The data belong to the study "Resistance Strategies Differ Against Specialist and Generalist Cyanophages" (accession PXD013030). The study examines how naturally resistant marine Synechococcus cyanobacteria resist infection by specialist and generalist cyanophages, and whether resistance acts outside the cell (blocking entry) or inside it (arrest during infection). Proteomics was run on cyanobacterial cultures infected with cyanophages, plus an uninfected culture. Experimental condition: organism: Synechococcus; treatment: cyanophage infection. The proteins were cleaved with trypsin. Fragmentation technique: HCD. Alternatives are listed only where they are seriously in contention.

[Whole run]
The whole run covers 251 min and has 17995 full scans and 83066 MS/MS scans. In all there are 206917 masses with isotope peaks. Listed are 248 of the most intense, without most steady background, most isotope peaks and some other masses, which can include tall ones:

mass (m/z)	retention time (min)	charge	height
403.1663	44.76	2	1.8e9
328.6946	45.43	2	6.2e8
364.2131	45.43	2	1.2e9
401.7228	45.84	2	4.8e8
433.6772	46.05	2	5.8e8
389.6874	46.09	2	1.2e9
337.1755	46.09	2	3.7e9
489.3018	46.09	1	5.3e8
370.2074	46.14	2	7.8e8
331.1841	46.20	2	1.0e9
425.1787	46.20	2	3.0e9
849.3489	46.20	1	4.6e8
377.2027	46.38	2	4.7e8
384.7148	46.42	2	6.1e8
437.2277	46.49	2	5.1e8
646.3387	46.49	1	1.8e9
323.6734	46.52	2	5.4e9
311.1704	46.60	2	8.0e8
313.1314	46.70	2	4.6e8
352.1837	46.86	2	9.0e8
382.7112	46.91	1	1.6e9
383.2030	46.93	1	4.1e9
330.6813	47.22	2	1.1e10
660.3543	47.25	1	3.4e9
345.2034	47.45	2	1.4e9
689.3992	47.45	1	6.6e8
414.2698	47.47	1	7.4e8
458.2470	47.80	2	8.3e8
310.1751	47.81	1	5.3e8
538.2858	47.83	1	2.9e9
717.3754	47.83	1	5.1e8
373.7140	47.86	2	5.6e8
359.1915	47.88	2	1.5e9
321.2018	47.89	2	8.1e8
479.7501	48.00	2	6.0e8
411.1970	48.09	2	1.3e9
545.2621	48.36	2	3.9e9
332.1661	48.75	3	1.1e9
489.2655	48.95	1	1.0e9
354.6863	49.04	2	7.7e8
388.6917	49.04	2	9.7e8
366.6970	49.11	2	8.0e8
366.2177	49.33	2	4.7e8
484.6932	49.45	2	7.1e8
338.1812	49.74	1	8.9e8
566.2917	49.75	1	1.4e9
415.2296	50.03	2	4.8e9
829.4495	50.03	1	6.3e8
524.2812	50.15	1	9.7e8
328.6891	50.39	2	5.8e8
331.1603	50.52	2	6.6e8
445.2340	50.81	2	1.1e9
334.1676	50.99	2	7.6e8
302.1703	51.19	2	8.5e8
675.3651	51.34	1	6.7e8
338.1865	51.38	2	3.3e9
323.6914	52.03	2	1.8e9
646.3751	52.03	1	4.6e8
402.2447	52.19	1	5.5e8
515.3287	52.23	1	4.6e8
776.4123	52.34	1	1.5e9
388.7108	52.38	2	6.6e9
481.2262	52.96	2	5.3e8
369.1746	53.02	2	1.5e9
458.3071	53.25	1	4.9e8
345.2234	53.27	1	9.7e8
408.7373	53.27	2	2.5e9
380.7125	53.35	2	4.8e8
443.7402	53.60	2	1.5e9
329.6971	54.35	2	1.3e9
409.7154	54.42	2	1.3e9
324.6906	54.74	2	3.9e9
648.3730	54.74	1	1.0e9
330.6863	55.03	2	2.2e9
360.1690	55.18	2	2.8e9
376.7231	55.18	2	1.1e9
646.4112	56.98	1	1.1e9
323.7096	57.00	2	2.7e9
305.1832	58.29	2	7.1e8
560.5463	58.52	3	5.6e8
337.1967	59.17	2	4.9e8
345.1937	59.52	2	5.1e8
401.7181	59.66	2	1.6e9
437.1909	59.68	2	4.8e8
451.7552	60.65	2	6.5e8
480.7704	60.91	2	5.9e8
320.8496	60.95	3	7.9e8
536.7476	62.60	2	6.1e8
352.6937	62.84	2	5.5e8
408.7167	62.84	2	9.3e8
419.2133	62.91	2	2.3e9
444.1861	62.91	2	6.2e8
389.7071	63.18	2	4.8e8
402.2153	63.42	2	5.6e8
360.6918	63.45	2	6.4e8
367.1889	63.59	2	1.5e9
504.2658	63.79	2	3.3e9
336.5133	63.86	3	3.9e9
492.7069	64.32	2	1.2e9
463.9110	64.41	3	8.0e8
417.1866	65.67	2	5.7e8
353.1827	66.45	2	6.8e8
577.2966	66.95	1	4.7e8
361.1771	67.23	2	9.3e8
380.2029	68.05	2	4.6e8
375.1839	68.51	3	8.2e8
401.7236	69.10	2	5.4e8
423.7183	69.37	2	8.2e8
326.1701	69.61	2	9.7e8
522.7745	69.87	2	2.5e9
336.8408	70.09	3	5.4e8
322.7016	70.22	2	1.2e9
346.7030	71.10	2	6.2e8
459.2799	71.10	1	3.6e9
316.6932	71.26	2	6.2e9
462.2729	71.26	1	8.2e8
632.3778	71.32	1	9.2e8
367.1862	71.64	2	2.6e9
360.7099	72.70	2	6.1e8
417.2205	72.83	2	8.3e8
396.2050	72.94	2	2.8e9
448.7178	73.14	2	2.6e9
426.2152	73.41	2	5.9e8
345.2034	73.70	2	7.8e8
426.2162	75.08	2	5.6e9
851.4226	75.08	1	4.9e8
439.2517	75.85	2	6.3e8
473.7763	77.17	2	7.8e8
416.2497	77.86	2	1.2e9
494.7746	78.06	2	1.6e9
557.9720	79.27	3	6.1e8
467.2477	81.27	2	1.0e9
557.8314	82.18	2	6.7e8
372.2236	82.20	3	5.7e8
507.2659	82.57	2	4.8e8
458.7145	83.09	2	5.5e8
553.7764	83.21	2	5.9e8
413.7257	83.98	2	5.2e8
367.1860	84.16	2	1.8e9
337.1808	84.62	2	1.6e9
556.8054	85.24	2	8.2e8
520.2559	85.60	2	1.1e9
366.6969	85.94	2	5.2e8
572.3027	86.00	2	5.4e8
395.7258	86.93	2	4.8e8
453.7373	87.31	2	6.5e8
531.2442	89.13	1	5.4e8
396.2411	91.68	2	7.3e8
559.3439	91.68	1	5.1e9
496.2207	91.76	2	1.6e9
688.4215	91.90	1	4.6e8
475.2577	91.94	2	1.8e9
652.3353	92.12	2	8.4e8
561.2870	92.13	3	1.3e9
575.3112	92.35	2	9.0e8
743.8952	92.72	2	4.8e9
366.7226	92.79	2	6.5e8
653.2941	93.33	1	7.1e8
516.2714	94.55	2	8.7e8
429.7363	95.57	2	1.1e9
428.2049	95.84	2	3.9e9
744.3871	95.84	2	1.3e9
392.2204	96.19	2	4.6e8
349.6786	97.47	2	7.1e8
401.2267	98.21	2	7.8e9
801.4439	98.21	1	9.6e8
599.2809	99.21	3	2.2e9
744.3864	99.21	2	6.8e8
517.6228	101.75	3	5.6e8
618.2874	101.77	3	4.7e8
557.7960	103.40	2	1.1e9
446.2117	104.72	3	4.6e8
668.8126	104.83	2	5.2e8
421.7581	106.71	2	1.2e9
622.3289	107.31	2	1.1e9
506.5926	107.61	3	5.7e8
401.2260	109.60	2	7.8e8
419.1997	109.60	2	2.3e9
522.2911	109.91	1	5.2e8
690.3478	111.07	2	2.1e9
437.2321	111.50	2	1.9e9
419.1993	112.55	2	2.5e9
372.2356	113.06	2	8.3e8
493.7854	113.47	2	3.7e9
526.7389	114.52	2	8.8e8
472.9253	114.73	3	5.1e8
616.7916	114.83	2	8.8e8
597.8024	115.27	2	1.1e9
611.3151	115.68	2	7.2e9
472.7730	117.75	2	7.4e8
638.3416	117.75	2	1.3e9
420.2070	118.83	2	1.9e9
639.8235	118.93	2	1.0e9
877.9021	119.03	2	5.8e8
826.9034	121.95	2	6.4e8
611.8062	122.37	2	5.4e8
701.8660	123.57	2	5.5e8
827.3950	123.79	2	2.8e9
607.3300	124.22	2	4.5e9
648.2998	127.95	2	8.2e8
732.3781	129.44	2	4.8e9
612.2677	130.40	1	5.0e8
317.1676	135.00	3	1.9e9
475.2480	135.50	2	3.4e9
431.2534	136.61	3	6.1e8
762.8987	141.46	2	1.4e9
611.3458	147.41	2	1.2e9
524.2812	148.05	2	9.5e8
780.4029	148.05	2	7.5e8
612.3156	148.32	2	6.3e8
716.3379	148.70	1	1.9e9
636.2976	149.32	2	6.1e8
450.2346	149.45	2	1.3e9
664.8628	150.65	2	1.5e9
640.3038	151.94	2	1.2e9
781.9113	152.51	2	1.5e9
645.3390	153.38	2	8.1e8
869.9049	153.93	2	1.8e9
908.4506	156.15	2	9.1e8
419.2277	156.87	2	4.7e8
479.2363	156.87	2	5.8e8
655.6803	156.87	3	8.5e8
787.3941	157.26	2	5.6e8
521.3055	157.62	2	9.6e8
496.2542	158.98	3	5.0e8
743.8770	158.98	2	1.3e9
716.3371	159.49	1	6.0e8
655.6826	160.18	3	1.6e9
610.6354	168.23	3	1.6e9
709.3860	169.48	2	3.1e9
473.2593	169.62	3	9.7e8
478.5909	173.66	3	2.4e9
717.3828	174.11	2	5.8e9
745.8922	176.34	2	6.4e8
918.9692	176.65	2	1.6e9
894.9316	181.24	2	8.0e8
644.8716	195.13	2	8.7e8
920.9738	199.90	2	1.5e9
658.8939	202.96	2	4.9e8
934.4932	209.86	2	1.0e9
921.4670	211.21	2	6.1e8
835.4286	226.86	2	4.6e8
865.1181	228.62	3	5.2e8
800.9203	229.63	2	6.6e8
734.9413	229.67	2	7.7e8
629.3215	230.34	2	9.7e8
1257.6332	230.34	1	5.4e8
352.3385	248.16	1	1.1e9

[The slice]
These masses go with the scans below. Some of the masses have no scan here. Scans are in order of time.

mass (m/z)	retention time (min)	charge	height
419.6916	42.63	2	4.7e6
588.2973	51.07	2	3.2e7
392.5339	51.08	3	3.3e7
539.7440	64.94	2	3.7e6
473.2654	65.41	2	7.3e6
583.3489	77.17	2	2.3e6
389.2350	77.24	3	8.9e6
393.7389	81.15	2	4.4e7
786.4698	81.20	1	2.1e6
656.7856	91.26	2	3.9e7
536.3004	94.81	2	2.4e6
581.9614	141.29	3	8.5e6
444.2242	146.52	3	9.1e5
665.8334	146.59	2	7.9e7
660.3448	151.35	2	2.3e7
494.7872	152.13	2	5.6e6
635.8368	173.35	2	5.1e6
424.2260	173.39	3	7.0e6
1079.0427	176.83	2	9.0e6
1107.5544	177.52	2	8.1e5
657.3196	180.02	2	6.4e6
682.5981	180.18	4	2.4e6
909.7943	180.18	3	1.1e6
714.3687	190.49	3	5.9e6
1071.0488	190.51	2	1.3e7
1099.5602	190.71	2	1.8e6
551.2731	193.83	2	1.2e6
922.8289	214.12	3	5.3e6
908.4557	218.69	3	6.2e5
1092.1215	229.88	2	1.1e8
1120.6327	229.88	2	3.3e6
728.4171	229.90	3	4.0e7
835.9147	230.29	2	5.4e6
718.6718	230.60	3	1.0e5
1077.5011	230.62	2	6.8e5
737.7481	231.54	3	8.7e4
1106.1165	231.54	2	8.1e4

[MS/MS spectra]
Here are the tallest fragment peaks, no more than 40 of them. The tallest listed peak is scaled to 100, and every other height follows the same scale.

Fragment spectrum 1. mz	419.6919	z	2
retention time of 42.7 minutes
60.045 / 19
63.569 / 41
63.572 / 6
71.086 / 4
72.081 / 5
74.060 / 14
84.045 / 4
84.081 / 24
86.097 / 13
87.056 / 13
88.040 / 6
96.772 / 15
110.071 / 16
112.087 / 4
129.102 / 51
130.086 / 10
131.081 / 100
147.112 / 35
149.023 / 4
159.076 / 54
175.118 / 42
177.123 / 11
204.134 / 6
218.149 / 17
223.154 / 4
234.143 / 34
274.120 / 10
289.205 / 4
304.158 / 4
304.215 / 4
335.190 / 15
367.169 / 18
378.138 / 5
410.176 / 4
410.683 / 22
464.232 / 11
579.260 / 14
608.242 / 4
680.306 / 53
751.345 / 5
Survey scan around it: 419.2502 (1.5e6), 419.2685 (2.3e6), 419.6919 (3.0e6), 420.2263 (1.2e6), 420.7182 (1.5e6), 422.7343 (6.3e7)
Putative IDs:
* SATDETSK (high, 99%)
Fragment assignments: y1 = 147.112, y2 = 234.143, y3 = 335.190, y4 = 464.232, y5 = 579.260, y6 = 680.306, y7 = 751.345, b2 = 159.076, y1-H2O = 129.102, y1-NH3 = 130.086, y7-H2O 2+ = 367.169, a1 = 60.045, a2 = 131.081, prec-H2O 2+ = 410.683, imm T = 74.060, imm E-H2O = 84.045, imm K-NH3 = 84.081, imm D = 88.040

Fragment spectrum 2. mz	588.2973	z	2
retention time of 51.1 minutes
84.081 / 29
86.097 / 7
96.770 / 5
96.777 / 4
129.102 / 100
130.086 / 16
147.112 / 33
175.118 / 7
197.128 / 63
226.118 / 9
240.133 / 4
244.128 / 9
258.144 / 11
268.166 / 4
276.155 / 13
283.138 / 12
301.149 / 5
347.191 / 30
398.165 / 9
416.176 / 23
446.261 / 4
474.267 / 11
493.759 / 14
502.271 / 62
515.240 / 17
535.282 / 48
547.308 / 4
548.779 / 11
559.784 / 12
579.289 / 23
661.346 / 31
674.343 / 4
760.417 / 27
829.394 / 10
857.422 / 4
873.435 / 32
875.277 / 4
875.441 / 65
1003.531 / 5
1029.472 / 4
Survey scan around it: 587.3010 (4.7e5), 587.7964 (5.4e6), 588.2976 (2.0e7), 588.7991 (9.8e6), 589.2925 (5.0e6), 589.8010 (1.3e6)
Putative IDs:
* GDKDVNTVAEK (high, 99%)
Fragment assignments: y1 = 147.112, y2 = 276.155, y3 = 347.191, y4 = 446.261, y5 = 547.308, y6 = 661.346, y7 = 760.417, y8 = 875.441, y9 = 1003.531, y9 2+ = 502.271, y10 2+ = 559.784, b3 = 301.149, b4 = 416.176, b5 = 515.240, b8 = 829.394, b10 = 1029.472, y1-H2O = 129.102, y1-NH3 = 130.086, y2-H2O = 258.144, y8-H2O = 857.422, y9-NH3 2+ = 493.759, b3-H2O = 283.138, b4-H2O = 398.165, prec-H2O 2+ = 579.289, internal DK = 244.128, imm K-NH3 = 84.081

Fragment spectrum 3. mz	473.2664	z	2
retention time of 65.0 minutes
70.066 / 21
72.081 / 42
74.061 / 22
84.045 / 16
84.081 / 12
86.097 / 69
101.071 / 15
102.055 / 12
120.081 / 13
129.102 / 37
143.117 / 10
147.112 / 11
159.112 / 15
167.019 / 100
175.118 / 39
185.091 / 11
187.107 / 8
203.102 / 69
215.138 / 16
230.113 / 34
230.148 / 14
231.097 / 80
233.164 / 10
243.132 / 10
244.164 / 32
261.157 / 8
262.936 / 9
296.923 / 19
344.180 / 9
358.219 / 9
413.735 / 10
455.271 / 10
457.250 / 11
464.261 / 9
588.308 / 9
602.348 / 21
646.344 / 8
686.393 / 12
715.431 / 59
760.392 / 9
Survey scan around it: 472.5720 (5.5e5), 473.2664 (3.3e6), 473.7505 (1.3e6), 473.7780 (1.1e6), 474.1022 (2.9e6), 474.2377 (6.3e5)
Putative IDs:
* TELETKPK (fairly high, 90%)
Fragment assignments: y1 = 147.112, y2 = 244.164, y5 = 602.348, y6 = 715.431, y6 2+ = 358.219, b2 = 231.097, b3 = 344.180, y1-H2O = 129.102, y7-H2O 2+ = 413.735, a1 = 74.061, a2 = 203.102, prec-H2O 2+ = 464.261, internal EL-CO = 215.138, internal TK = 230.148, internal EL = 243.132, imm P = 70.066, imm E-H2O = 84.045, imm K-NH3 = 84.081, imm L/I = 86.097, imm E = 102.055

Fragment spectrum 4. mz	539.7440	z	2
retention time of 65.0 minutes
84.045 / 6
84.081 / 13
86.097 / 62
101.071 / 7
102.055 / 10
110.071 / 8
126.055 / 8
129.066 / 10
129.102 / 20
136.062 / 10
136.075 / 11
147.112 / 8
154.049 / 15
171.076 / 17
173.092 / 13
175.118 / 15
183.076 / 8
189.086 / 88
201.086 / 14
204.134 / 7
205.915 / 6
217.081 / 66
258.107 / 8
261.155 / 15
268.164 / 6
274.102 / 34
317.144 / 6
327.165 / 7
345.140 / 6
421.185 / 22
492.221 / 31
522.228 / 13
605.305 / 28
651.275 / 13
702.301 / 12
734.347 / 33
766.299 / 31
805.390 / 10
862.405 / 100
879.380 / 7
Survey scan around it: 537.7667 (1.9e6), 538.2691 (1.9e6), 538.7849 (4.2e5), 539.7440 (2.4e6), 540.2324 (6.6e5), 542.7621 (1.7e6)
Putative IDs:
* SEQELDAMR (high, 99%)
Fragment assignments: y1 = 175.118, y4 = 492.221, y5 = 605.305, y6 = 734.347, y7 = 862.405, b2 = 217.081, b3 = 345.140, a2 = 189.086, a3 = 317.144, internal EQ = 258.107, imm E-H2O = 84.045, imm L/I = 86.097, imm Q = 101.071, imm E = 102.055

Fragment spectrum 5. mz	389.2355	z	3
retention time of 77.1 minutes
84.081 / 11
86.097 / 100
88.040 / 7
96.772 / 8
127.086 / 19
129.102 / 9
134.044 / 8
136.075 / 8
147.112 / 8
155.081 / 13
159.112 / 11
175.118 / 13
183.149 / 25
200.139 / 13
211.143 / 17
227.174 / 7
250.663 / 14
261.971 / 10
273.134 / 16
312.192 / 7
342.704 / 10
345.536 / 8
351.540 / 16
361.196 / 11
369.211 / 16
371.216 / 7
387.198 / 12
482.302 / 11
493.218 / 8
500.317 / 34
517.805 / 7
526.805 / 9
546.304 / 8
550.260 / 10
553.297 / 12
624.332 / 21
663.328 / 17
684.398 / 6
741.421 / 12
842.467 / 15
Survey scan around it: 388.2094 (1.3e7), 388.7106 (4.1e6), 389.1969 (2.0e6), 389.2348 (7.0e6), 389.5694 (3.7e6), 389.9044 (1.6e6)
Putative IDs:
* IPLTGPSPK[Carbamidomethyl]AK (medium, 75%)
Fragment assignments: y1 = 147.112, y4 = 500.317, y4 2+ = 250.663, y6 = 684.398, y6 2+ = 342.704, y7 = 741.421, y7 2+ = 371.216, y8 = 842.467, y10 2+ = 526.805, y10 3+ = 351.540, b2 = 211.143, y1-H2O = 129.102, y2-H2O = 200.139, y4-H2O = 482.302, y10-H2O 2+ = 517.805, a2 = 183.149, internal GP-CO = 127.086, internal GP = 155.081, internal PLT = 312.192, internal PLTG = 369.211, internal PLTGPS = 553.297, imm K-NH3 = 84.081, imm L/I = 86.097

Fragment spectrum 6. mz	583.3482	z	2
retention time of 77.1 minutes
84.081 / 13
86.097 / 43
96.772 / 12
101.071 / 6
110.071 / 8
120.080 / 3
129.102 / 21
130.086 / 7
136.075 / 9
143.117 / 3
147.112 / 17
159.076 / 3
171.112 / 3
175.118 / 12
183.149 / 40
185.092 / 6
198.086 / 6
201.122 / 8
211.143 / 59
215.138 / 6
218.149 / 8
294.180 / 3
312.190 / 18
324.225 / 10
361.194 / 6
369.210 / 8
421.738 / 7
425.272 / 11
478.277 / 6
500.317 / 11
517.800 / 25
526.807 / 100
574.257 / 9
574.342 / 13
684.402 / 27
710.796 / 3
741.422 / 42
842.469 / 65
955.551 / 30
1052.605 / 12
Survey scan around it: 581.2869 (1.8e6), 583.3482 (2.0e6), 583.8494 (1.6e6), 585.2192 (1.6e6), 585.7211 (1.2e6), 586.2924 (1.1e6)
Putative IDs:
* IPLTGPSPK[Carbamidomethyl]AK (medium, 75%)
Fragment assignments: y1 = 147.112, y2 = 218.149, y4 = 500.317, y5 2+ = 294.180, y6 = 684.402, y7 = 741.422, y8 = 842.469, y8 2+ = 421.738, y9 = 955.551, y9 2+ = 478.277, y10 = 1052.605, y10 2+ = 526.807, b2 = 211.143, b3 = 324.225, b4 = 425.272, y1-H2O = 129.102, y1-NH3 = 130.086, y2-NH3 = 201.122, y10-H2O 2+ = 517.800, a2 = 183.149, prec-H2O 2+ = 574.342, internal TG = 159.076, internal PS = 185.092, internal LT = 215.138, internal PLT = 312.190, internal PLTG = 369.210, imm K-NH3 = 84.081, imm L/I = 86.097

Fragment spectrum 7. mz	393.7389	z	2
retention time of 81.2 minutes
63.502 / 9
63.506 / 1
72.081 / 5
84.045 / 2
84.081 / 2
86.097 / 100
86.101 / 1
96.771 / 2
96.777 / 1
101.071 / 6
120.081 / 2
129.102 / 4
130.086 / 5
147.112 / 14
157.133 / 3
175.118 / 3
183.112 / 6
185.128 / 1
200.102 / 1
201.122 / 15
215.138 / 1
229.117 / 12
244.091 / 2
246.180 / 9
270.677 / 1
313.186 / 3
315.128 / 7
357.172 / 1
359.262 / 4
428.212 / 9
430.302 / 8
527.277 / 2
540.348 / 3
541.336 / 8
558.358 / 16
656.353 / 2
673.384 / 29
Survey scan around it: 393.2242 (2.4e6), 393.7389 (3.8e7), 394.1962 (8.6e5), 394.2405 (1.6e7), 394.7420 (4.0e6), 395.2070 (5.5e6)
Putative IDs:
* LDQALVK (high, 99%)
Fragment assignments: y1 = 147.112, y2 = 246.180, y3 = 359.262, y4 = 430.302, y5 = 558.358, y6 = 673.384, b2 = 229.117, b3 = 357.172, b4 = 428.212, y1-H2O = 129.102, y1-NH3 = 130.086, y5-NH3 = 541.336, y6-NH3 = 656.353, a2 = 201.122, internal AL-CO = 157.133, internal AL = 185.128, internal QA = 200.102, internal DQ = 244.091, internal QAL = 313.186, internal DQA = 315.128, imm V = 72.081, imm Q-NH3 = 84.045, imm K-NH3 = 84.081, imm L/I = 86.097, imm Q = 101.071

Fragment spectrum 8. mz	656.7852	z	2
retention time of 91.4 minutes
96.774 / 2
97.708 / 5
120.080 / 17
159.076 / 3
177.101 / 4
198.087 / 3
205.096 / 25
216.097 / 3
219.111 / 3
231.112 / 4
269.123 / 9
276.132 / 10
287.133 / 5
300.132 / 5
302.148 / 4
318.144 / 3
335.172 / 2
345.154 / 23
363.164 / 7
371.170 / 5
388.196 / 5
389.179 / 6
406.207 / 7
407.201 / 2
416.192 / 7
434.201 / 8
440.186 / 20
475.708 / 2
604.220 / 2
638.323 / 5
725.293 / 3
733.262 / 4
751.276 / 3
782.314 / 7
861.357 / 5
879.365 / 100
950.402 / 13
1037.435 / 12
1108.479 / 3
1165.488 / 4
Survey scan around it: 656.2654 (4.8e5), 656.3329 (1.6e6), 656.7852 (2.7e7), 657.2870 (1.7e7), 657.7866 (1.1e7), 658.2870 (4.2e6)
Putative IDs:
* FGASAPGGTC[Carbamidomethyl]MEK (high, 99%)
Fragment assignments: y6 = 725.293, y7 = 782.314, y8 = 879.365, y8 2+ = 440.186, y9 = 950.402, y9 2+ = 475.708, y11 = 1108.479, y12 = 1165.488, b2 = 205.096, b3 = 276.132, b4 = 363.164, b5 = 434.201, y3-H2O = 389.179, y8-H2O = 861.357, b4-H2O = 345.154, b5-H2O = 416.192, a2 = 177.101, a4 = 335.172, a5 = 406.207, internal AS = 159.076, internal GAS-H2O = 198.087, internal GAS = 216.097, internal GASA = 287.133, internal PGGTC[Carbamidomethyl]M = 604.220, imm F = 120.080

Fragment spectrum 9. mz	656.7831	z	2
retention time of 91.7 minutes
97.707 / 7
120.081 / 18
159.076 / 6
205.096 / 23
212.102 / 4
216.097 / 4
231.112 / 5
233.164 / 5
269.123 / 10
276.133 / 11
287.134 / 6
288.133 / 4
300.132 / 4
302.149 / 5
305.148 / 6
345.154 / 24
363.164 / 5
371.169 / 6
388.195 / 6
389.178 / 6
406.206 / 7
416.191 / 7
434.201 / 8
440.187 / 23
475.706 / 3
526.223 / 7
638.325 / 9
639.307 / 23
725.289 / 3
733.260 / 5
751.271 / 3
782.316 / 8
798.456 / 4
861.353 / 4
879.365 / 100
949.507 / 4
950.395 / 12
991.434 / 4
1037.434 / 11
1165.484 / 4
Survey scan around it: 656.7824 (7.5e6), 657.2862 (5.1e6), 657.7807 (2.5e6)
Same precursor as scan 8 and at about the same time. Shared peaks include scan 8's b5, y6, y7, y8, y8 2+, y9, y9 2+ and y12.
Putative IDs:
* FGASAPGGTC[Carbamidomethyl]MEK (high, 99%)
Fragment assignments: y6 = 725.289, y7 = 782.316, y8 = 879.365, y8 2+ = 440.187, y9 = 950.395, y9 2+ = 475.706, y10 = 1037.434, y12 = 1165.484, b2 = 205.096, b3 = 276.133, b4 = 363.164, b5 = 434.201, y3-H2O = 389.178, y8-H2O = 861.353, b4-H2O = 345.154, b5-H2O = 416.191, a5 = 406.206, internal AS = 159.076, internal PGG = 212.102, internal GAS = 216.097, internal GASA = 287.134, imm F = 120.081

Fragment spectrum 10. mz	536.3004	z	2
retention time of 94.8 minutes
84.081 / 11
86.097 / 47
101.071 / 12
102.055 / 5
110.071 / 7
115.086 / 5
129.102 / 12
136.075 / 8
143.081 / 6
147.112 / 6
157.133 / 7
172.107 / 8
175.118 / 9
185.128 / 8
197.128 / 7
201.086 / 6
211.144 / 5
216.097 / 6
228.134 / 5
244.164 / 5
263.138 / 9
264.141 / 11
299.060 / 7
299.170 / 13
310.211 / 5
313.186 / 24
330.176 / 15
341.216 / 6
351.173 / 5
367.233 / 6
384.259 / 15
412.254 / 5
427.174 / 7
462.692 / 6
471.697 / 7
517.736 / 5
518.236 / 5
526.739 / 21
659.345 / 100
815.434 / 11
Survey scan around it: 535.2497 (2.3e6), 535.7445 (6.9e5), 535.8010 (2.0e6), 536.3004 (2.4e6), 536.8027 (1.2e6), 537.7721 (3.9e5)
Putative IDs: unknown

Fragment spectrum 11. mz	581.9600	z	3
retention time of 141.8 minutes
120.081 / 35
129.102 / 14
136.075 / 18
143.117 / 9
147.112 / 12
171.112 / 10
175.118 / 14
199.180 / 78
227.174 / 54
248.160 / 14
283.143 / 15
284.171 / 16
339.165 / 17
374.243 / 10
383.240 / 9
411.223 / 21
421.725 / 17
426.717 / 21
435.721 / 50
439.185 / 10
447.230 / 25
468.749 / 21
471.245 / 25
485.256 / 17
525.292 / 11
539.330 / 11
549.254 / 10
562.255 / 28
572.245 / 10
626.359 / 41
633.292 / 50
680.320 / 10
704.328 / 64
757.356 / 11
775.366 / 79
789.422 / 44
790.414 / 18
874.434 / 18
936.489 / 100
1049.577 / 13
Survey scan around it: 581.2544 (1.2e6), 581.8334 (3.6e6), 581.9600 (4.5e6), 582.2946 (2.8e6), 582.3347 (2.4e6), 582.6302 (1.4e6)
Putative IDs:
* M[Oxidation]KTPLTE[Dehydrated]AVAAADSQGR (very low, 15%)
* M[Oxidation]KT[Dehydrated]PLTEAVAAADSQGR (very low, 10%)
* M[Oxidation]KTPLT[Dehydrated]EAVAAADSQGR (very low, 10%)
Too few site-determining ions to place the modification firmly.
Fragment assignments for the first candidate: y1 = 175.118, y4 = 447.230, y5 = 562.255, y6 = 633.292, y7 = 704.328, y8 = 775.366, y9 = 874.434, b8 2+ = 435.721, b9 2+ = 485.256, y8-H2O = 757.356, b8-H2O 2+ = 426.717

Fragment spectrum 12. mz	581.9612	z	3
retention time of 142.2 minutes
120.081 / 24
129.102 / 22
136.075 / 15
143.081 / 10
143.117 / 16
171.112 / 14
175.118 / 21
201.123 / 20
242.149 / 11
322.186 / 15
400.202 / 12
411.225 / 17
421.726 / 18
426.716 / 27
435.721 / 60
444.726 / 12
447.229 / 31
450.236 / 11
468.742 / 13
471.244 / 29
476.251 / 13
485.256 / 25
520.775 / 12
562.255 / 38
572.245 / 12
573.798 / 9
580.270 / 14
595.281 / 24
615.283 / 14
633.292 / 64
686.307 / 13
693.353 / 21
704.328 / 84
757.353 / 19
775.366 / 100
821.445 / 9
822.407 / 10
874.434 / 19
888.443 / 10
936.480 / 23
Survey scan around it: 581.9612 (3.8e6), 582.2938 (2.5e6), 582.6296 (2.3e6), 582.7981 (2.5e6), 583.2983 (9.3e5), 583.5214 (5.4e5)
Putative IDs:
* M[Oxidation]KT[Dehydrated]PLTEAVAAADSQGR (medium, 65%)
* M[Oxidation]KTPLTE[Dehydrated]AVAAADSQGR (very low, 10%)
* M[Oxidation]KTPLT[Dehydrated]EAVAAADSQGR (very low, 10%)
Too few site-determining ions to place the modification firmly.
Fragment assignments for the first candidate: y1 = 175.118, y4 = 447.229, y5 = 562.255, y6 = 633.292, y7 = 704.328, y8 = 775.366, y9 = 874.434, y14 2+ = 693.353, b7 2+ = 400.202, b8 2+ = 435.721, b9 2+ = 485.256, b10 2+ = 520.775, y6-H2O = 615.283, y8-H2O = 757.353, b8-H2O 2+ = 426.716, b9-H2O 2+ = 476.251, internal AA = 143.081, internal AV-CO = 143.117, internal AV = 171.112, internal AVA = 242.149

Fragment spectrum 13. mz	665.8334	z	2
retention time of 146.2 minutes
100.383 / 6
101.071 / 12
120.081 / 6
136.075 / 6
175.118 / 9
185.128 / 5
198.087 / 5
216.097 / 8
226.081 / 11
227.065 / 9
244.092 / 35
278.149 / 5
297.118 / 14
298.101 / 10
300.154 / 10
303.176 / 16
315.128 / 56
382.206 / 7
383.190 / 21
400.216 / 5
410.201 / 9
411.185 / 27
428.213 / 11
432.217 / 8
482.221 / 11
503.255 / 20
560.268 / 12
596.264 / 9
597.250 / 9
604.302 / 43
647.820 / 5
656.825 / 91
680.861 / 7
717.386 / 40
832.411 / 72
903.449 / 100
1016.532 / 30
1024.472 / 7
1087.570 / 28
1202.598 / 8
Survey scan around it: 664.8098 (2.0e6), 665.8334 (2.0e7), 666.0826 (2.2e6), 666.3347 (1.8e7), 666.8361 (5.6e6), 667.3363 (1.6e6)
Putative IDs:
* QDALADLTAEGAR (high, 99%)
Fragment assignments: y1 = 175.118, y3 = 303.176, y4 = 432.217, y5 = 503.255, y6 = 604.302, y7 = 717.386, y8 = 832.411, y9 = 903.449, y10 = 1016.532, y11 = 1087.570, y12 = 1202.598, b2 = 244.092, b3 = 315.128, b4 = 428.213, b2-H2O = 226.081, b2-NH3 = 227.065, b3-H2O = 297.118, b3-NH3 = 298.101, b4-H2O = 410.201, b4-NH3 = 411.185, b5-NH3 = 482.221, b6-H2O = 596.264, b6-NH3 = 597.250, a1 = 101.071, a2 = 216.097, a4 = 400.216, prec-H2O 2+ = 656.825, internal AL = 185.128, internal DAL = 300.154

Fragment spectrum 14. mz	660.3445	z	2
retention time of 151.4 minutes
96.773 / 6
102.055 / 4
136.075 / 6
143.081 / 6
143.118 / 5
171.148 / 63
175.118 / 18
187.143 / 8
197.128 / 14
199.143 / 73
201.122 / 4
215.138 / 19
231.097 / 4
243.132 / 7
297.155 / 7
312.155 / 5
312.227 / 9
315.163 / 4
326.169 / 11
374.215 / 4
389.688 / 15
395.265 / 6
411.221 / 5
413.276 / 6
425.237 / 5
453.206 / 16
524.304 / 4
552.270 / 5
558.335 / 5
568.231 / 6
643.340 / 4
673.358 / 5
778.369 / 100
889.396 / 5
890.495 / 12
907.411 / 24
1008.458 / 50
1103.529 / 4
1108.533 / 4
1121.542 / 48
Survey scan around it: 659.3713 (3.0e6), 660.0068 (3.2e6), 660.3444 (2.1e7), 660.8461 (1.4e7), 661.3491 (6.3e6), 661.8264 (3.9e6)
Putative IDs:
* VVLTEPLDYDR (high, 99%)
Fragment assignments: y1 = 175.118, y3 = 453.206, y4 = 568.231, y6 = 778.369, y6 2+ = 389.688, y7 = 907.411, y8 = 1008.458, y9 = 1121.542, b2 = 199.143, b3 = 312.227, b4 = 413.276, y7-H2O = 889.396, y9-H2O = 1103.529, y9-H2O 2+ = 552.270, b4-H2O = 395.265, b5-H2O = 524.304, a2 = 171.148, internal LT-CO = 187.143, internal LT-H2O = 197.128, internal LT = 215.138, internal TE = 231.097, internal PLD = 326.169, imm E = 102.055, imm Y = 136.075

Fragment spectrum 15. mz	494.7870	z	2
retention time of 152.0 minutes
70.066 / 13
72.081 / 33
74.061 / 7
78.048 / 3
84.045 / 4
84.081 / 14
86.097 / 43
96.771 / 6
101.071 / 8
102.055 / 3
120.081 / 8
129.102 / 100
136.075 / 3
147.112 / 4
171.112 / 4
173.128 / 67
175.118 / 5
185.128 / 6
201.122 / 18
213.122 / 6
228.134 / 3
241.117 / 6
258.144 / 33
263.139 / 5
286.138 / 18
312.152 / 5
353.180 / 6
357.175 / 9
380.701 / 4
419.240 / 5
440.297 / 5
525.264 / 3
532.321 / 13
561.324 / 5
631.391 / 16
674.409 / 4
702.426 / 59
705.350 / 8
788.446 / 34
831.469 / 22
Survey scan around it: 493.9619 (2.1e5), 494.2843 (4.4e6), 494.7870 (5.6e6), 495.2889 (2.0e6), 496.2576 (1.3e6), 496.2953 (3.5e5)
Putative IDs:
* TVNLDSLVK (medium, 75%)
Fragment assignments: y1 = 147.112, y5 = 561.324, y6 = 674.409, y7 = 788.446, b2 = 201.122, y1-H2O = 129.102, b5-H2O = 525.264, a1 = 74.061, a2 = 173.128, imm V = 72.081, imm K-NH3 = 84.081, imm L/I = 86.097

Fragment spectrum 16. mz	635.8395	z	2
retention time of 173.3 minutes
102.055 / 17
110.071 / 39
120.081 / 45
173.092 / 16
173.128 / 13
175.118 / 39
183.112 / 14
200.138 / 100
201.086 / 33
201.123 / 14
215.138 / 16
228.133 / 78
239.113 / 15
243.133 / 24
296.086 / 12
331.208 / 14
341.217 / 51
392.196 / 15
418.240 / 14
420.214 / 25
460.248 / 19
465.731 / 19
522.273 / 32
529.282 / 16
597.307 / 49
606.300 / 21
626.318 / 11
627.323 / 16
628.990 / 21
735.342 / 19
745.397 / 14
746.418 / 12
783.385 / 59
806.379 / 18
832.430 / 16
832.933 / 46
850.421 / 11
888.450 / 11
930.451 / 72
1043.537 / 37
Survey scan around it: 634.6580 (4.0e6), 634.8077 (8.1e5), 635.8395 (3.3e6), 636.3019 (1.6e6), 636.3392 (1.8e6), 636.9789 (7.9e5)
Putative IDs:
* NLLFWHEVGR (high, 99%)
Fragment assignments: y1 = 175.118, y3 = 331.208, y4 = 460.248, y5 = 597.307, y6 = 783.385, y6 2+ = 392.196, y7 = 930.451, y7 2+ = 465.731, y8 = 1043.537, y8 2+ = 522.273, b2 = 228.133, b3 = 341.217, a2 = 200.138, prec-NH3 2+ = 627.323, imm E = 102.055, imm H = 110.071, imm F = 120.081

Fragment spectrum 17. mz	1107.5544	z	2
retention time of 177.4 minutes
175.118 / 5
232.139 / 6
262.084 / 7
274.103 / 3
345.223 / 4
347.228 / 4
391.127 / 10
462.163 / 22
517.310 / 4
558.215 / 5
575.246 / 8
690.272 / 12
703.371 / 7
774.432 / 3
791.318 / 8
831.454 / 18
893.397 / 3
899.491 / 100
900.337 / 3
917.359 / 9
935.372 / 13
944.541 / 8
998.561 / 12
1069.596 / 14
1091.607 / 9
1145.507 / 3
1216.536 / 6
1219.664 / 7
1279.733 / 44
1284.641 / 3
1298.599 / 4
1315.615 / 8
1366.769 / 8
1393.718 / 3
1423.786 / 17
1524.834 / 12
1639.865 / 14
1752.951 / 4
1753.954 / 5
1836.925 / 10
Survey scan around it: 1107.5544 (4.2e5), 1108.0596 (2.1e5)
Putative IDs:
* [Carbamidomethyl]-GM[Oxidation]EALDTGSPIAVPVGEATLGR (fairly high, 85%)
Fragment assignments: y1 = 175.118, y2 = 232.139, y3 = 345.223, y5 = 517.310, y7 = 703.371, y9 = 899.491, y10 = 998.561, y11 = 1069.596, y13 = 1279.733, y14 = 1366.769, y15 = 1423.786, y16 = 1524.834, y17 = 1639.865, y18 = 1752.951, b2 = 262.084, b3 = 391.127, b4 = 462.163, b5 = 575.246, b6 = 690.272, b7 = 791.318, b9 = 935.372, b11 = 1145.507, b12 = 1216.536, b13 = 1315.615, b9-H2O = 917.359, internal DTG = 274.103, y18 isotope = 1753.954

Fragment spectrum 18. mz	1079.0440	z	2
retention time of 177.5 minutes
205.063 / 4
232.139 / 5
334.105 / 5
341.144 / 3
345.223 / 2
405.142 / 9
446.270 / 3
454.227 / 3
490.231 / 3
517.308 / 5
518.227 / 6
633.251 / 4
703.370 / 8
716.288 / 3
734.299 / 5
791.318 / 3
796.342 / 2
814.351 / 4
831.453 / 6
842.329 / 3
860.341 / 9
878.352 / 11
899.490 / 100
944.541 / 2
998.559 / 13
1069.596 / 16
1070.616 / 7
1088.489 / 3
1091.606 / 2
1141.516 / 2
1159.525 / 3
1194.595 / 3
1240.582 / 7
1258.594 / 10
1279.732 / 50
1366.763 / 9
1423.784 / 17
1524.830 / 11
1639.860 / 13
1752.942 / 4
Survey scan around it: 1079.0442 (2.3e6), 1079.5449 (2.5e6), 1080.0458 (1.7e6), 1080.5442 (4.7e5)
Relative to scan 17, this peptide measures about 57.02 Da lighter. Shared peaks include that scan's y10, y11, y13, y14, y15, y16, y17 and y18. Shifted by that mass: scan 17's b2 to 205.063, b3 to 334.105, b4 to 405.142, b5 to 518.227, b6 to 633.251.
Putative IDs:
* GM[Oxidation]EALDTGSPIAVPVGEATLGR (high, 99%)
Fragment assignments: y2 = 232.139, y3 = 345.223, y4 = 446.270, y5 = 517.308, y7 = 703.370, y9 = 899.490, y10 = 998.559, y11 = 1069.596, y13 = 1279.732, y14 = 1366.763, y15 = 1423.784, y16 = 1524.830, y17 = 1639.860, y18 = 1752.942, b2 = 205.063, b3 = 334.105, b4 = 405.142, b5 = 518.227, b6 = 633.251, b7 = 734.299, b8 = 791.318, b9 = 878.352, b11 = 1088.489, b12 = 1159.525, b13 = 1258.594, b4-CH4SO = 341.144, b5-CH4SO = 454.227, b7-H2O = 716.288, b9-CH4SO = 814.351, b9-H2O = 860.341, b12-H2O = 1141.516, b13-CH4SO = 1194.595, b13-H2O = 1240.582, a5 = 490.231

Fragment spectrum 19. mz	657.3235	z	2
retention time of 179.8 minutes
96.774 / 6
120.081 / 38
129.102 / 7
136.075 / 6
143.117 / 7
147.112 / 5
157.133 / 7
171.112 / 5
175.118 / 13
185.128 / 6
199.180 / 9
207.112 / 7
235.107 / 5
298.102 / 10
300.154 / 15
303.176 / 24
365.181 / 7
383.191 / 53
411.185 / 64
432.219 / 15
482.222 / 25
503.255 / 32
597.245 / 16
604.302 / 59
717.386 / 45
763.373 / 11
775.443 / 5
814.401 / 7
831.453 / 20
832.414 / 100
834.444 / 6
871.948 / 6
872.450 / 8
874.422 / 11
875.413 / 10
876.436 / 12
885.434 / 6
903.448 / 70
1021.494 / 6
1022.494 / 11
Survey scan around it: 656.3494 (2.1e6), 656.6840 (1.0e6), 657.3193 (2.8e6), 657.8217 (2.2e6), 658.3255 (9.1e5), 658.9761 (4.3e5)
Compared with scan 13, this peptide measures about 17.02 Da lighter. Recurring here: that scan's y1, y3, y4, y5, y6, y7, y8 and y9. Moved by the same mass: that scan's b3 to 298.102, b4 to 411.185.
Putative IDs:
* [Gln->pyro-Glu]-QDALADLTAEGAR (fairly high, 90%)
Fragment assignments: y1 = 175.118, y3 = 303.176, y4 = 432.219, y5 = 503.255, y6 = 604.302, y7 = 717.386, y8 = 832.414, y9 = 903.448, b3 = 298.102, b4 = 411.185, b5 = 482.222, b6 = 597.245, y8-H2O = 814.401, y9-H2O = 885.434, a4 = 383.191, internal AL-CO = 157.133, internal AL = 185.128, internal DAL = 300.154

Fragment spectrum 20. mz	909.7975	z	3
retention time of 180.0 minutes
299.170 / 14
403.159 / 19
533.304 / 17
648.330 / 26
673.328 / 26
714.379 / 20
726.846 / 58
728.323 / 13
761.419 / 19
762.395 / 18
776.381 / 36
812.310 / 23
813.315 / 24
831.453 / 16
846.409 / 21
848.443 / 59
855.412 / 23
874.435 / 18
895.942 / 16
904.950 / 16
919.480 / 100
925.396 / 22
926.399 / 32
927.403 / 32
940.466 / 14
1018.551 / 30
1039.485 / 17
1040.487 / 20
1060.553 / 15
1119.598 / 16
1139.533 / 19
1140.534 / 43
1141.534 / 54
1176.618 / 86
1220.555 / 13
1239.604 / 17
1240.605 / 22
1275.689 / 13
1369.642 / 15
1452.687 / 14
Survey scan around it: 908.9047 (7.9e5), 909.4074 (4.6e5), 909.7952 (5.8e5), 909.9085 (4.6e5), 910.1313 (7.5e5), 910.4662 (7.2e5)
Putative IDs:
* IKRPESYWYNDVGTVASIDTSGIR (fairly high, 90%)
Fragment assignments: y5 = 533.304, y6 = 648.330, y7 = 761.419, y8 = 848.443, y9 = 919.480, y10 = 1018.551, y11 = 1119.598, y12 = 1176.618, y13 = 1275.689, b8 = 1060.553, b11 = 1452.687, b11 2+ = 726.846, b12 2+ = 776.381, b14 2+ = 855.412, b15 2+ = 904.950, b16 2+ = 940.466, b14-H2O 2+ = 846.409, b15-H2O 2+ = 895.942

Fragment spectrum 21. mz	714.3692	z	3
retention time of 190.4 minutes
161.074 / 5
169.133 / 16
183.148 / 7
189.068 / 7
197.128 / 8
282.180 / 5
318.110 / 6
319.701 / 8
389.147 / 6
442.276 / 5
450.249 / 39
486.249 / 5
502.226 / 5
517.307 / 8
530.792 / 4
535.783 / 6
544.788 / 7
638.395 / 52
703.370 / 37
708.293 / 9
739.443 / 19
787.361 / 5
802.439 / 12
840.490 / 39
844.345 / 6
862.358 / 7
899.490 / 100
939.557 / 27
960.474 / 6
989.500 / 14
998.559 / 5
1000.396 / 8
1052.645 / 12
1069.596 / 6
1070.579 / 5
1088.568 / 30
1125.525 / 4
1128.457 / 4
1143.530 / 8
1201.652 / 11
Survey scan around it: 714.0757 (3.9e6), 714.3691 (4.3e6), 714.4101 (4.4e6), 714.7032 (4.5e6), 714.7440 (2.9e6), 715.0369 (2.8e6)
Relative to scan 18, this peptide measures about 15.99 Da lighter. Shared peaks include scan 18's y5, y7, y9, y10 and y11. Moved by the same mass: scan 18's b3 to 318.110, b4 to 389.147, b9 to 862.358, b12 to 1143.530.
Putative IDs:
* GMEALDTGSPIAVPVGEATLGR (high, 99%)
Fragment assignments: y5 = 517.307, y7 = 703.370, y8 = 802.439, y9 = 899.490, y9 2+ = 450.249, y10 = 998.559, y11 = 1069.596, b2 = 189.068, b3 = 318.110, b4 = 389.147, b5 = 502.226, b9 = 862.358, b12 = 1143.530, b9-H2O = 844.345, b12-H2O = 1125.525, a2 = 161.074, internal VP-CO = 169.133, internal VP = 197.128, internal PIA = 282.180

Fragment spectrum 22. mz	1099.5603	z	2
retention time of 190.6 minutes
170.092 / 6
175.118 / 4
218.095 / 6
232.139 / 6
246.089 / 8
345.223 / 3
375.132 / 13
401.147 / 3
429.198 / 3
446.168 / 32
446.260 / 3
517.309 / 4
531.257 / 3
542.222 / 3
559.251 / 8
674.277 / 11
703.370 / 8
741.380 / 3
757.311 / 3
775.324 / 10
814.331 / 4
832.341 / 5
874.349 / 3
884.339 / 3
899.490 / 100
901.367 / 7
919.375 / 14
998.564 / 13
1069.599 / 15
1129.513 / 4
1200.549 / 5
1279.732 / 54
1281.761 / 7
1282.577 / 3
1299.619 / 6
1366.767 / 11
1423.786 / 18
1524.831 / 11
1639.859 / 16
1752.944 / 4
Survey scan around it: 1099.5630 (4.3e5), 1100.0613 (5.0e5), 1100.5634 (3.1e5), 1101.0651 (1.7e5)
Relative to scan 21, the neutral mass is about 57.02 Da heavier. Shared peaks include that scan's y5, y7, y9, y10 and y11. Moved by the same mass: scan 21's b2 to 246.089, b3 to 375.132, b4 to 446.168, b5 to 559.251, b9 to 919.375.
Putative IDs:
* [Carbamidomethyl]-GMEALDTGSPIAVPVGEATLGR (low, 60%)
* GM[Carbamidomethyl]EALDTGSPIAVPVGEATLGR (very low, 10%)
Too few site-determining ions to place the modification firmly.
Fragment assignments for the first candidate: y1 = 175.118, y2 = 232.139, y3 = 345.223, y5 = 517.309, y7 = 703.370, y9 = 899.490, y10 = 998.564, y11 = 1069.599, y13 = 1279.732, y14 = 1366.767, y15 = 1423.786, y16 = 1524.831, y17 = 1639.859, y18 = 1752.944, b2 = 246.089, b3 = 375.132, b4 = 446.168, b5 = 559.251, b6 = 674.277, b7 = 775.324, b8 = 832.341, b9 = 919.375, b11 = 1129.513, b12 = 1200.549, b13 = 1299.619, b7-H2O = 757.311, b8-H2O = 814.331, b9-H2O = 901.367, a2 = 218.095, a5 = 531.257, internal EALD = 429.198

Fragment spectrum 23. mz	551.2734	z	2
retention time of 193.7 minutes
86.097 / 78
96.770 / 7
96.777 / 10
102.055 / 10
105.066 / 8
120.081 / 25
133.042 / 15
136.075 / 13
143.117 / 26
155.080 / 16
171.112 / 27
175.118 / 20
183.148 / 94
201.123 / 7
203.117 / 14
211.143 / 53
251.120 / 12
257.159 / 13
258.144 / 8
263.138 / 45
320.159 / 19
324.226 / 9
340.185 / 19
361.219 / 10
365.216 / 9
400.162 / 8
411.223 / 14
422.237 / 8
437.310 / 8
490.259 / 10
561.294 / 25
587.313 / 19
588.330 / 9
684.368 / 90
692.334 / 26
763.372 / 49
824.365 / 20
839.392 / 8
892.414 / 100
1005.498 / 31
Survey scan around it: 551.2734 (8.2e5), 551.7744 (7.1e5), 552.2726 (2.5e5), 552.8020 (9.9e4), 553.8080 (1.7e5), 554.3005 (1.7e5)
Putative IDs:
* GLSC[Carbamidomethyl]PPGLGPF (high, 99%)
Fragment assignments: y2 = 263.138, y3 = 320.159, y5 = 490.259, y6 = 587.313, y7 = 684.368, b2 = 171.112, b3 = 258.144, b4-H2O = 400.162, a2 = 143.117, internal PPGL = 365.216, internal PPGLG = 422.237, imm L/I = 86.097, imm F = 120.081, imm C(cam) = 133.042

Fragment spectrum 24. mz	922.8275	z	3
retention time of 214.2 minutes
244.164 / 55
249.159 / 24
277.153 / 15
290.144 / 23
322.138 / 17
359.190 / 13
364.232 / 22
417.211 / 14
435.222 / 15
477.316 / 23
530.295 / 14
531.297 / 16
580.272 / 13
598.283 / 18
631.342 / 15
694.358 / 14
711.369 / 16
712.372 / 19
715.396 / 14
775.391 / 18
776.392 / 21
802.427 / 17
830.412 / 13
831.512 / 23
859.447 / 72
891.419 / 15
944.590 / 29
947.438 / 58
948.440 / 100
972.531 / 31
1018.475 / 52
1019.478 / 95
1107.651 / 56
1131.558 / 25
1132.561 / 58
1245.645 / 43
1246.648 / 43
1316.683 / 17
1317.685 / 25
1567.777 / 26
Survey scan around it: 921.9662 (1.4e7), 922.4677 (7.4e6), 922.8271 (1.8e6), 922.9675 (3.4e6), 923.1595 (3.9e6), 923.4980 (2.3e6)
Putative IDs:
* LHLIPSGILYPDTTC[Carbamidomethyl]LIGSGTVVDPK (fairly high, 90%)
Fragment assignments: y2 = 244.164, y3 = 359.190, y7 = 715.396, y8 = 802.427, y9 = 859.447, y10 = 972.531, y12 = 1245.645, y16 2+ = 830.412, b3 = 364.232, b4 = 477.316, b8 = 831.512, b9 = 944.590, b10 = 1107.651, internal PSGILY = 631.342, y12 isotope = 1246.648
Probable second peptide in the scan: YISYALLAGDASVLDDR, charge 2, m/z 921.47; its peaks: b2 = 277.153, y2 = 290.144, b5 = 598.283, b6 = 711.369, y7 = 775.391, y9 = 947.438, y10 = 1018.475, y11 = 1131.558

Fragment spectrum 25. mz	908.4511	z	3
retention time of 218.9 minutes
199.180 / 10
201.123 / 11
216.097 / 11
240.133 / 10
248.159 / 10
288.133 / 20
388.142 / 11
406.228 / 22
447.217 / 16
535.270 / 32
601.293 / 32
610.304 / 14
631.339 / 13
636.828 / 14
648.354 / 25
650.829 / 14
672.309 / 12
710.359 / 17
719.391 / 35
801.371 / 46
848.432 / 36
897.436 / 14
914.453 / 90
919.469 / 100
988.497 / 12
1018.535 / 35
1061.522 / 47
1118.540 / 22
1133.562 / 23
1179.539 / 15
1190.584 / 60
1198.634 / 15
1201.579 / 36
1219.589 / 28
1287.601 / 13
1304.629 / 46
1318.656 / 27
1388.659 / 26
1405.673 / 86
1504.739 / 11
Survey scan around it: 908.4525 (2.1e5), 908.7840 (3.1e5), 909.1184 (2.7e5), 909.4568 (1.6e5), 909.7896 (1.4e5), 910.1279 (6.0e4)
Putative IDs:
* KQTGGDDVLFGTVTNGDVAEAIESATK (high, 99%)
Fragment assignments: y2 = 248.159, y4 = 406.228, y5 = 535.270, y6 = 648.354, y7 = 719.391, y8 = 848.432, y9 = 919.469, y10 = 1018.535, y11 = 1133.562, y12 = 1190.584, y13 = 1304.629, y14 = 1405.673, y15 = 1504.739, b8 = 801.371, b9 = 914.453, b10 = 1061.522, b11 = 1118.540, b12 = 1219.589, b12 2+ = 610.304, b13 = 1318.656, b14 2+ = 710.359, y13-NH3 = 1287.601, y14-NH3 = 1388.659, b2-NH3 = 240.133, b12-H2O = 1201.579, b12-H2O 2+ = 601.293, b13-H2O 2+ = 650.829, internal TV = 201.123, internal TN = 216.097, internal TNGD = 388.142

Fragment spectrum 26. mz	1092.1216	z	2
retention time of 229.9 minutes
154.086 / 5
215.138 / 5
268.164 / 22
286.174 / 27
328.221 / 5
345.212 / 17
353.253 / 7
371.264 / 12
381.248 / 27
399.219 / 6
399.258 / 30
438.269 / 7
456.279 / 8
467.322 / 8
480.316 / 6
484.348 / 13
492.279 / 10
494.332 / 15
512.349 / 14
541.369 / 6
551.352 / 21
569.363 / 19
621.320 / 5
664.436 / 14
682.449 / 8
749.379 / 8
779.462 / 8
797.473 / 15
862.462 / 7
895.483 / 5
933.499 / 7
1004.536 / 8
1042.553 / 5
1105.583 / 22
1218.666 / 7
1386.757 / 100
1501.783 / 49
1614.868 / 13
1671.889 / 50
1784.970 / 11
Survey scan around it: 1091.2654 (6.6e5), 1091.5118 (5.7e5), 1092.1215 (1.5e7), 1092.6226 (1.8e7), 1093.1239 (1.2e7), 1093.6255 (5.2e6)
Putative IDs:
* LATLLGLDPAITAALQEFPTK (high, 99%)
Fragment assignments: y3 = 345.212, y4 = 492.279, y5 = 621.320, y6 = 749.379, y7 = 862.462, y8 = 933.499, y9 = 1004.536, y10 = 1105.583, y11 = 1218.666, y13 = 1386.757, y14 = 1501.783, y15 = 1614.868, y16 = 1671.889, y17 = 1784.970, b3 = 286.174, b4 = 399.258, b6 = 569.363, b7 = 682.449, b8 = 797.473, b3-H2O = 268.164, b4-H2O = 381.248, b5-H2O = 494.332, b6-H2O = 551.352, b7-H2O = 664.436, b8-H2O = 779.462, a4 = 371.264, a6 = 541.369, internal TL = 215.138, internal TLL = 328.221, internal LGLD = 399.219

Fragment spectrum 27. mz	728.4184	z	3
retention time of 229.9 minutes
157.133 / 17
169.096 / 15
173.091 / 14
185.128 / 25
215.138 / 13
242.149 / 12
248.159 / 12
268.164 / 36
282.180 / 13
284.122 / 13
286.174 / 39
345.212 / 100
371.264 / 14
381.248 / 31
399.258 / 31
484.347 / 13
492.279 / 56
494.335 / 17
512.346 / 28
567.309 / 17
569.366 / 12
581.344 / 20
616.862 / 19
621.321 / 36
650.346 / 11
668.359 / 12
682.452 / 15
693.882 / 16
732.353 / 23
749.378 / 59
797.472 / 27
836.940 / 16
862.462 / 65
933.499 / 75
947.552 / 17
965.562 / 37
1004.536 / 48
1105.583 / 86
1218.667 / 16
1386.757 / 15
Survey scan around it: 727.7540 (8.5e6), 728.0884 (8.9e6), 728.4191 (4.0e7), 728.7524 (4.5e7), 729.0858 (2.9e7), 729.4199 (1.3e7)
The same neutral mass as scan 26, in a different charge state and at about the same time. Shared peaks include that scan's y5, y6, y7, y8, y9, y10, y11 and y13.
Putative IDs:
* LATLLGLDPAITAALQEFPTK (fairly high, 90%)
Fragment assignments: y2 = 248.159, y3 = 345.212, y4 = 492.279, y5 = 621.321, y6 = 749.378, y7 = 862.462, y8 = 933.499, y9 = 1004.536, y10 = 1105.583, y11 = 1218.667, y13 = 1386.757, y13 2+ = 693.882, b2 = 185.128, b3 = 286.174, b4 = 399.258, b5 = 512.346, b6 = 569.366, b7 = 682.452, b8 = 797.472, b10 = 965.562, y6-NH3 = 732.353, b3-H2O = 268.164, b4-H2O = 381.248, b5-H2O = 494.335, b10-H2O = 947.552, a2 = 157.133, a4 = 371.264, a5 = 484.347, internal PA = 169.096, internal AT = 173.091, internal TL = 215.138, internal LQ = 242.149, internal PAI = 282.180, internal DPA = 284.122

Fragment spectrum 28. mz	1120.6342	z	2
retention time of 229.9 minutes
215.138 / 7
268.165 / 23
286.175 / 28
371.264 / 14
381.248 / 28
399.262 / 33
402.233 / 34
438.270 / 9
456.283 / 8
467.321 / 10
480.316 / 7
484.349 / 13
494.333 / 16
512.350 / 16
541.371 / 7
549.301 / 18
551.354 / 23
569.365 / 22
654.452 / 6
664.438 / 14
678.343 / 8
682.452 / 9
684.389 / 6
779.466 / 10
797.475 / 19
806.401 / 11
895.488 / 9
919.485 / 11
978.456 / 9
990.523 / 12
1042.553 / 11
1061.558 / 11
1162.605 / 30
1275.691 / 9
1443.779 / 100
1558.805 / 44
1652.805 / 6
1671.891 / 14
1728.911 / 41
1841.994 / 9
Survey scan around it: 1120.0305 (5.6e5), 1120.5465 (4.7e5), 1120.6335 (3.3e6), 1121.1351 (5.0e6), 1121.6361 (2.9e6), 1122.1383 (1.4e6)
Putative IDs: not identified

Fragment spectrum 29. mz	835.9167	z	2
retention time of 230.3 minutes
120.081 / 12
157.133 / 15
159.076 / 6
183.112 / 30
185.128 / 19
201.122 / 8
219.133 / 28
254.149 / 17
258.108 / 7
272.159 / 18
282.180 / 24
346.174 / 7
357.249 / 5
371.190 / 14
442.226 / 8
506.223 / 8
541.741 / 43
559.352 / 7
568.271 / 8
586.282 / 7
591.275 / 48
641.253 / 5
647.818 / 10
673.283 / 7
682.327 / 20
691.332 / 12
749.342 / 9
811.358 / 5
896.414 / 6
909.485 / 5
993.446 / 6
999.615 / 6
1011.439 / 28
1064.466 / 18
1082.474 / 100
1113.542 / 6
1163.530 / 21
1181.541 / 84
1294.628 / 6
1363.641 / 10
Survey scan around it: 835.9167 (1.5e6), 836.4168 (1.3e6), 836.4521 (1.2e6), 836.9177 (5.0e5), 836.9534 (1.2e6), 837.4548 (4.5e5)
Putative IDs:
* LAGEAGSYFDAVISAIS (high, 99%)
Fragment assignments: y2 = 219.133, b2 = 185.128, b4 = 371.190, b5 = 442.226, b7 = 586.282, b8 = 749.342, b9 = 896.414, b10 = 1011.439, b11 = 1082.474, b12 = 1181.541, b13 = 1294.628, y2-H2O = 201.122, y3-H2O = 272.159, b7-H2O = 568.271, b11-H2O = 1064.466, b12-H2O = 1163.530, b14-H2O = 1363.641, a2 = 157.133, internal SA = 159.076, internal AGE = 258.108, imm F = 120.081

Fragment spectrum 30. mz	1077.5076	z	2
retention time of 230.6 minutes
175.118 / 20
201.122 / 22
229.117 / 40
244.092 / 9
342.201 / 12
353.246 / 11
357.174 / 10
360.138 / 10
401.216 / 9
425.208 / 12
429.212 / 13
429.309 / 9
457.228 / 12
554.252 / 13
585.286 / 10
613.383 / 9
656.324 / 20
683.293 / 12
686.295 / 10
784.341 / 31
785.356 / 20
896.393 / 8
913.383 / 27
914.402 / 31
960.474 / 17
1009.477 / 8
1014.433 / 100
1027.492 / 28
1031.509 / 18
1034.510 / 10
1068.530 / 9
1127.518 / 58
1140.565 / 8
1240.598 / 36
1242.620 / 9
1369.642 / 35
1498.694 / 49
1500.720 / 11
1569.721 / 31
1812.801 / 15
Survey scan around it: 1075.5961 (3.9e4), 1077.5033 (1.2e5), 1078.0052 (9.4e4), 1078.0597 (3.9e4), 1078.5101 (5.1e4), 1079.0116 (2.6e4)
Putative IDs:
* DLLDQAEELITETEESYR (high, 99%)
Fragment assignments: y1 = 175.118, y3 = 425.208, y4 = 554.252, y5 = 683.293, y6 = 784.341, y7 = 913.383, y8 = 1014.433, y9 = 1127.518, y10 = 1240.598, y11 = 1369.642, y12 = 1498.694, y13 = 1569.721, y15 = 1812.801, b2 = 229.117, b3 = 342.201, b4 = 457.228, b5 = 585.286, b6 = 656.324, b7 = 785.356, b8 = 914.402, b9 = 1027.492, b10 = 1140.565, b8-H2O = 896.393, b9-H2O = 1009.477, a2 = 201.122, internal DQ = 244.092, internal LDQ = 357.174, internal ETE = 360.138

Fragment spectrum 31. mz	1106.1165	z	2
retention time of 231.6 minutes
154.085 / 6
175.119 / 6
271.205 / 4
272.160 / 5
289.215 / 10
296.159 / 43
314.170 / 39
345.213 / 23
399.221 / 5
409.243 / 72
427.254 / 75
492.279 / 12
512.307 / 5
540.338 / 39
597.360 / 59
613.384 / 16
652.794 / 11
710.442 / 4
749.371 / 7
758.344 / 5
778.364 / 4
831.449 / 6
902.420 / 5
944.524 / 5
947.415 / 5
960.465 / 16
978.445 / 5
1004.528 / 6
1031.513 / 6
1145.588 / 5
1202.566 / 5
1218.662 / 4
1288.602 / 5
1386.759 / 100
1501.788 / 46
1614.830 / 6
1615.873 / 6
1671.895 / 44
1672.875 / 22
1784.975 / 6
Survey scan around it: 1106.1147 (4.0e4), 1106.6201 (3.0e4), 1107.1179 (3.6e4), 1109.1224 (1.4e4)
Relative to scan 27, this peptide measures about 27.99 Da heavier. The peaks in common include scan 27's y3, y4, y9, y11 and y13. Shifted by that mass: that scan's b4 to 427.254, b5 to 540.338, b6 to 597.360, b7 to 710.442.
Putative IDs:
* [Formyl]-LATLLGLDPAITAALQEFPTK (fairly high, 85%)
Fragment assignments: y3 = 345.213, y4 = 492.279, y9 = 1004.528, y11 = 1218.662, y13 = 1386.759, y14 = 1501.788, y16 = 1671.895, y17 = 1784.975, b3 = 314.170, b4 = 427.254, b5 = 540.338, b6 = 597.360, b7 = 710.442, b3-H2O = 296.159, b4-H2O = 409.243, internal LGLD = 399.221

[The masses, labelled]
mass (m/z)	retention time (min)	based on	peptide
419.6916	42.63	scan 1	SATDETSK
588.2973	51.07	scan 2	GDKDVNTVAEK
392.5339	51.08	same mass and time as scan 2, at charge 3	GDKDVNTVAEK
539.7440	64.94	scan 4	SEQELDAMR
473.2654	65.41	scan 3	TELETKPK
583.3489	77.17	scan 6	IPLTGPSPK[Carbamidomethyl]AK (uncertain)
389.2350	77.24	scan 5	IPLTGPSPK[Carbamidomethyl]AK (uncertain)
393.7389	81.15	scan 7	LDQALVK
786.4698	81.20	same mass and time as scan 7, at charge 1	LDQALVK
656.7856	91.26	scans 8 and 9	FGASAPGGTC[Carbamidomethyl]MEK
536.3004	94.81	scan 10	not assigned
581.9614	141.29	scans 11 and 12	M[Oxidation]KT[Dehydrated]PLTEAVAAADSQGR (site uncertain)
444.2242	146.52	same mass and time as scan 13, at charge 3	QDALADLTAEGAR
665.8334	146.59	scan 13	QDALADLTAEGAR
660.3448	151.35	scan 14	VVLTEPLDYDR
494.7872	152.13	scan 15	TVNLDSLVK (uncertain)
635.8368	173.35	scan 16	NLLFWHEVGR
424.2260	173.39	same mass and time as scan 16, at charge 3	NLLFWHEVGR
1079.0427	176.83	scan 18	GM[Oxidation]EALDTGSPIAVPVGEATLGR
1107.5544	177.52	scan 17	[Carbamidomethyl]-GM[Oxidation]EALDTGSPIAVPVGEATLGR
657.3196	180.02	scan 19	[Gln->pyro-Glu]-QDALADLTAEGAR
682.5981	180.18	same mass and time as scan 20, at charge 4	IKRPESYWYNDVGTVASIDTSGIR
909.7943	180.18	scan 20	IKRPESYWYNDVGTVASIDTSGIR
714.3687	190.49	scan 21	GMEALDTGSPIAVPVGEATLGR
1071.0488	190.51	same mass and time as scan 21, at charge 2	GMEALDTGSPIAVPVGEATLGR
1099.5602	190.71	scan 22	[Carbamidomethyl]-GMEALDTGSPIAVPVGEATLGR (uncertain)
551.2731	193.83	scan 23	GLSC[Carbamidomethyl]PPGLGPF
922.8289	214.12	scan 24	LHLIPSGILYPDTTC[Carbamidomethyl]LIGSGTVVDPK
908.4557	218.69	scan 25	KQTGGDDVLFGTVTNGDVAEAIESATK
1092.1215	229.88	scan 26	LATLLGLDPAITAALQEFPTK
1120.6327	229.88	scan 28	not assigned
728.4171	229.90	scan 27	LATLLGLDPAITAALQEFPTK
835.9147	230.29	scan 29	LAGEAGSYFDAVISAIS
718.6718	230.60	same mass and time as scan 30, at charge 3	DLLDQAEELITETEESYR
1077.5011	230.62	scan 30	DLLDQAEELITETEESYR
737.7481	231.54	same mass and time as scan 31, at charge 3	[Formyl]-LATLLGLDPAITAALQEFPTK
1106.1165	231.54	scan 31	[Formyl]-LATLLGLDPAITAALQEFPTK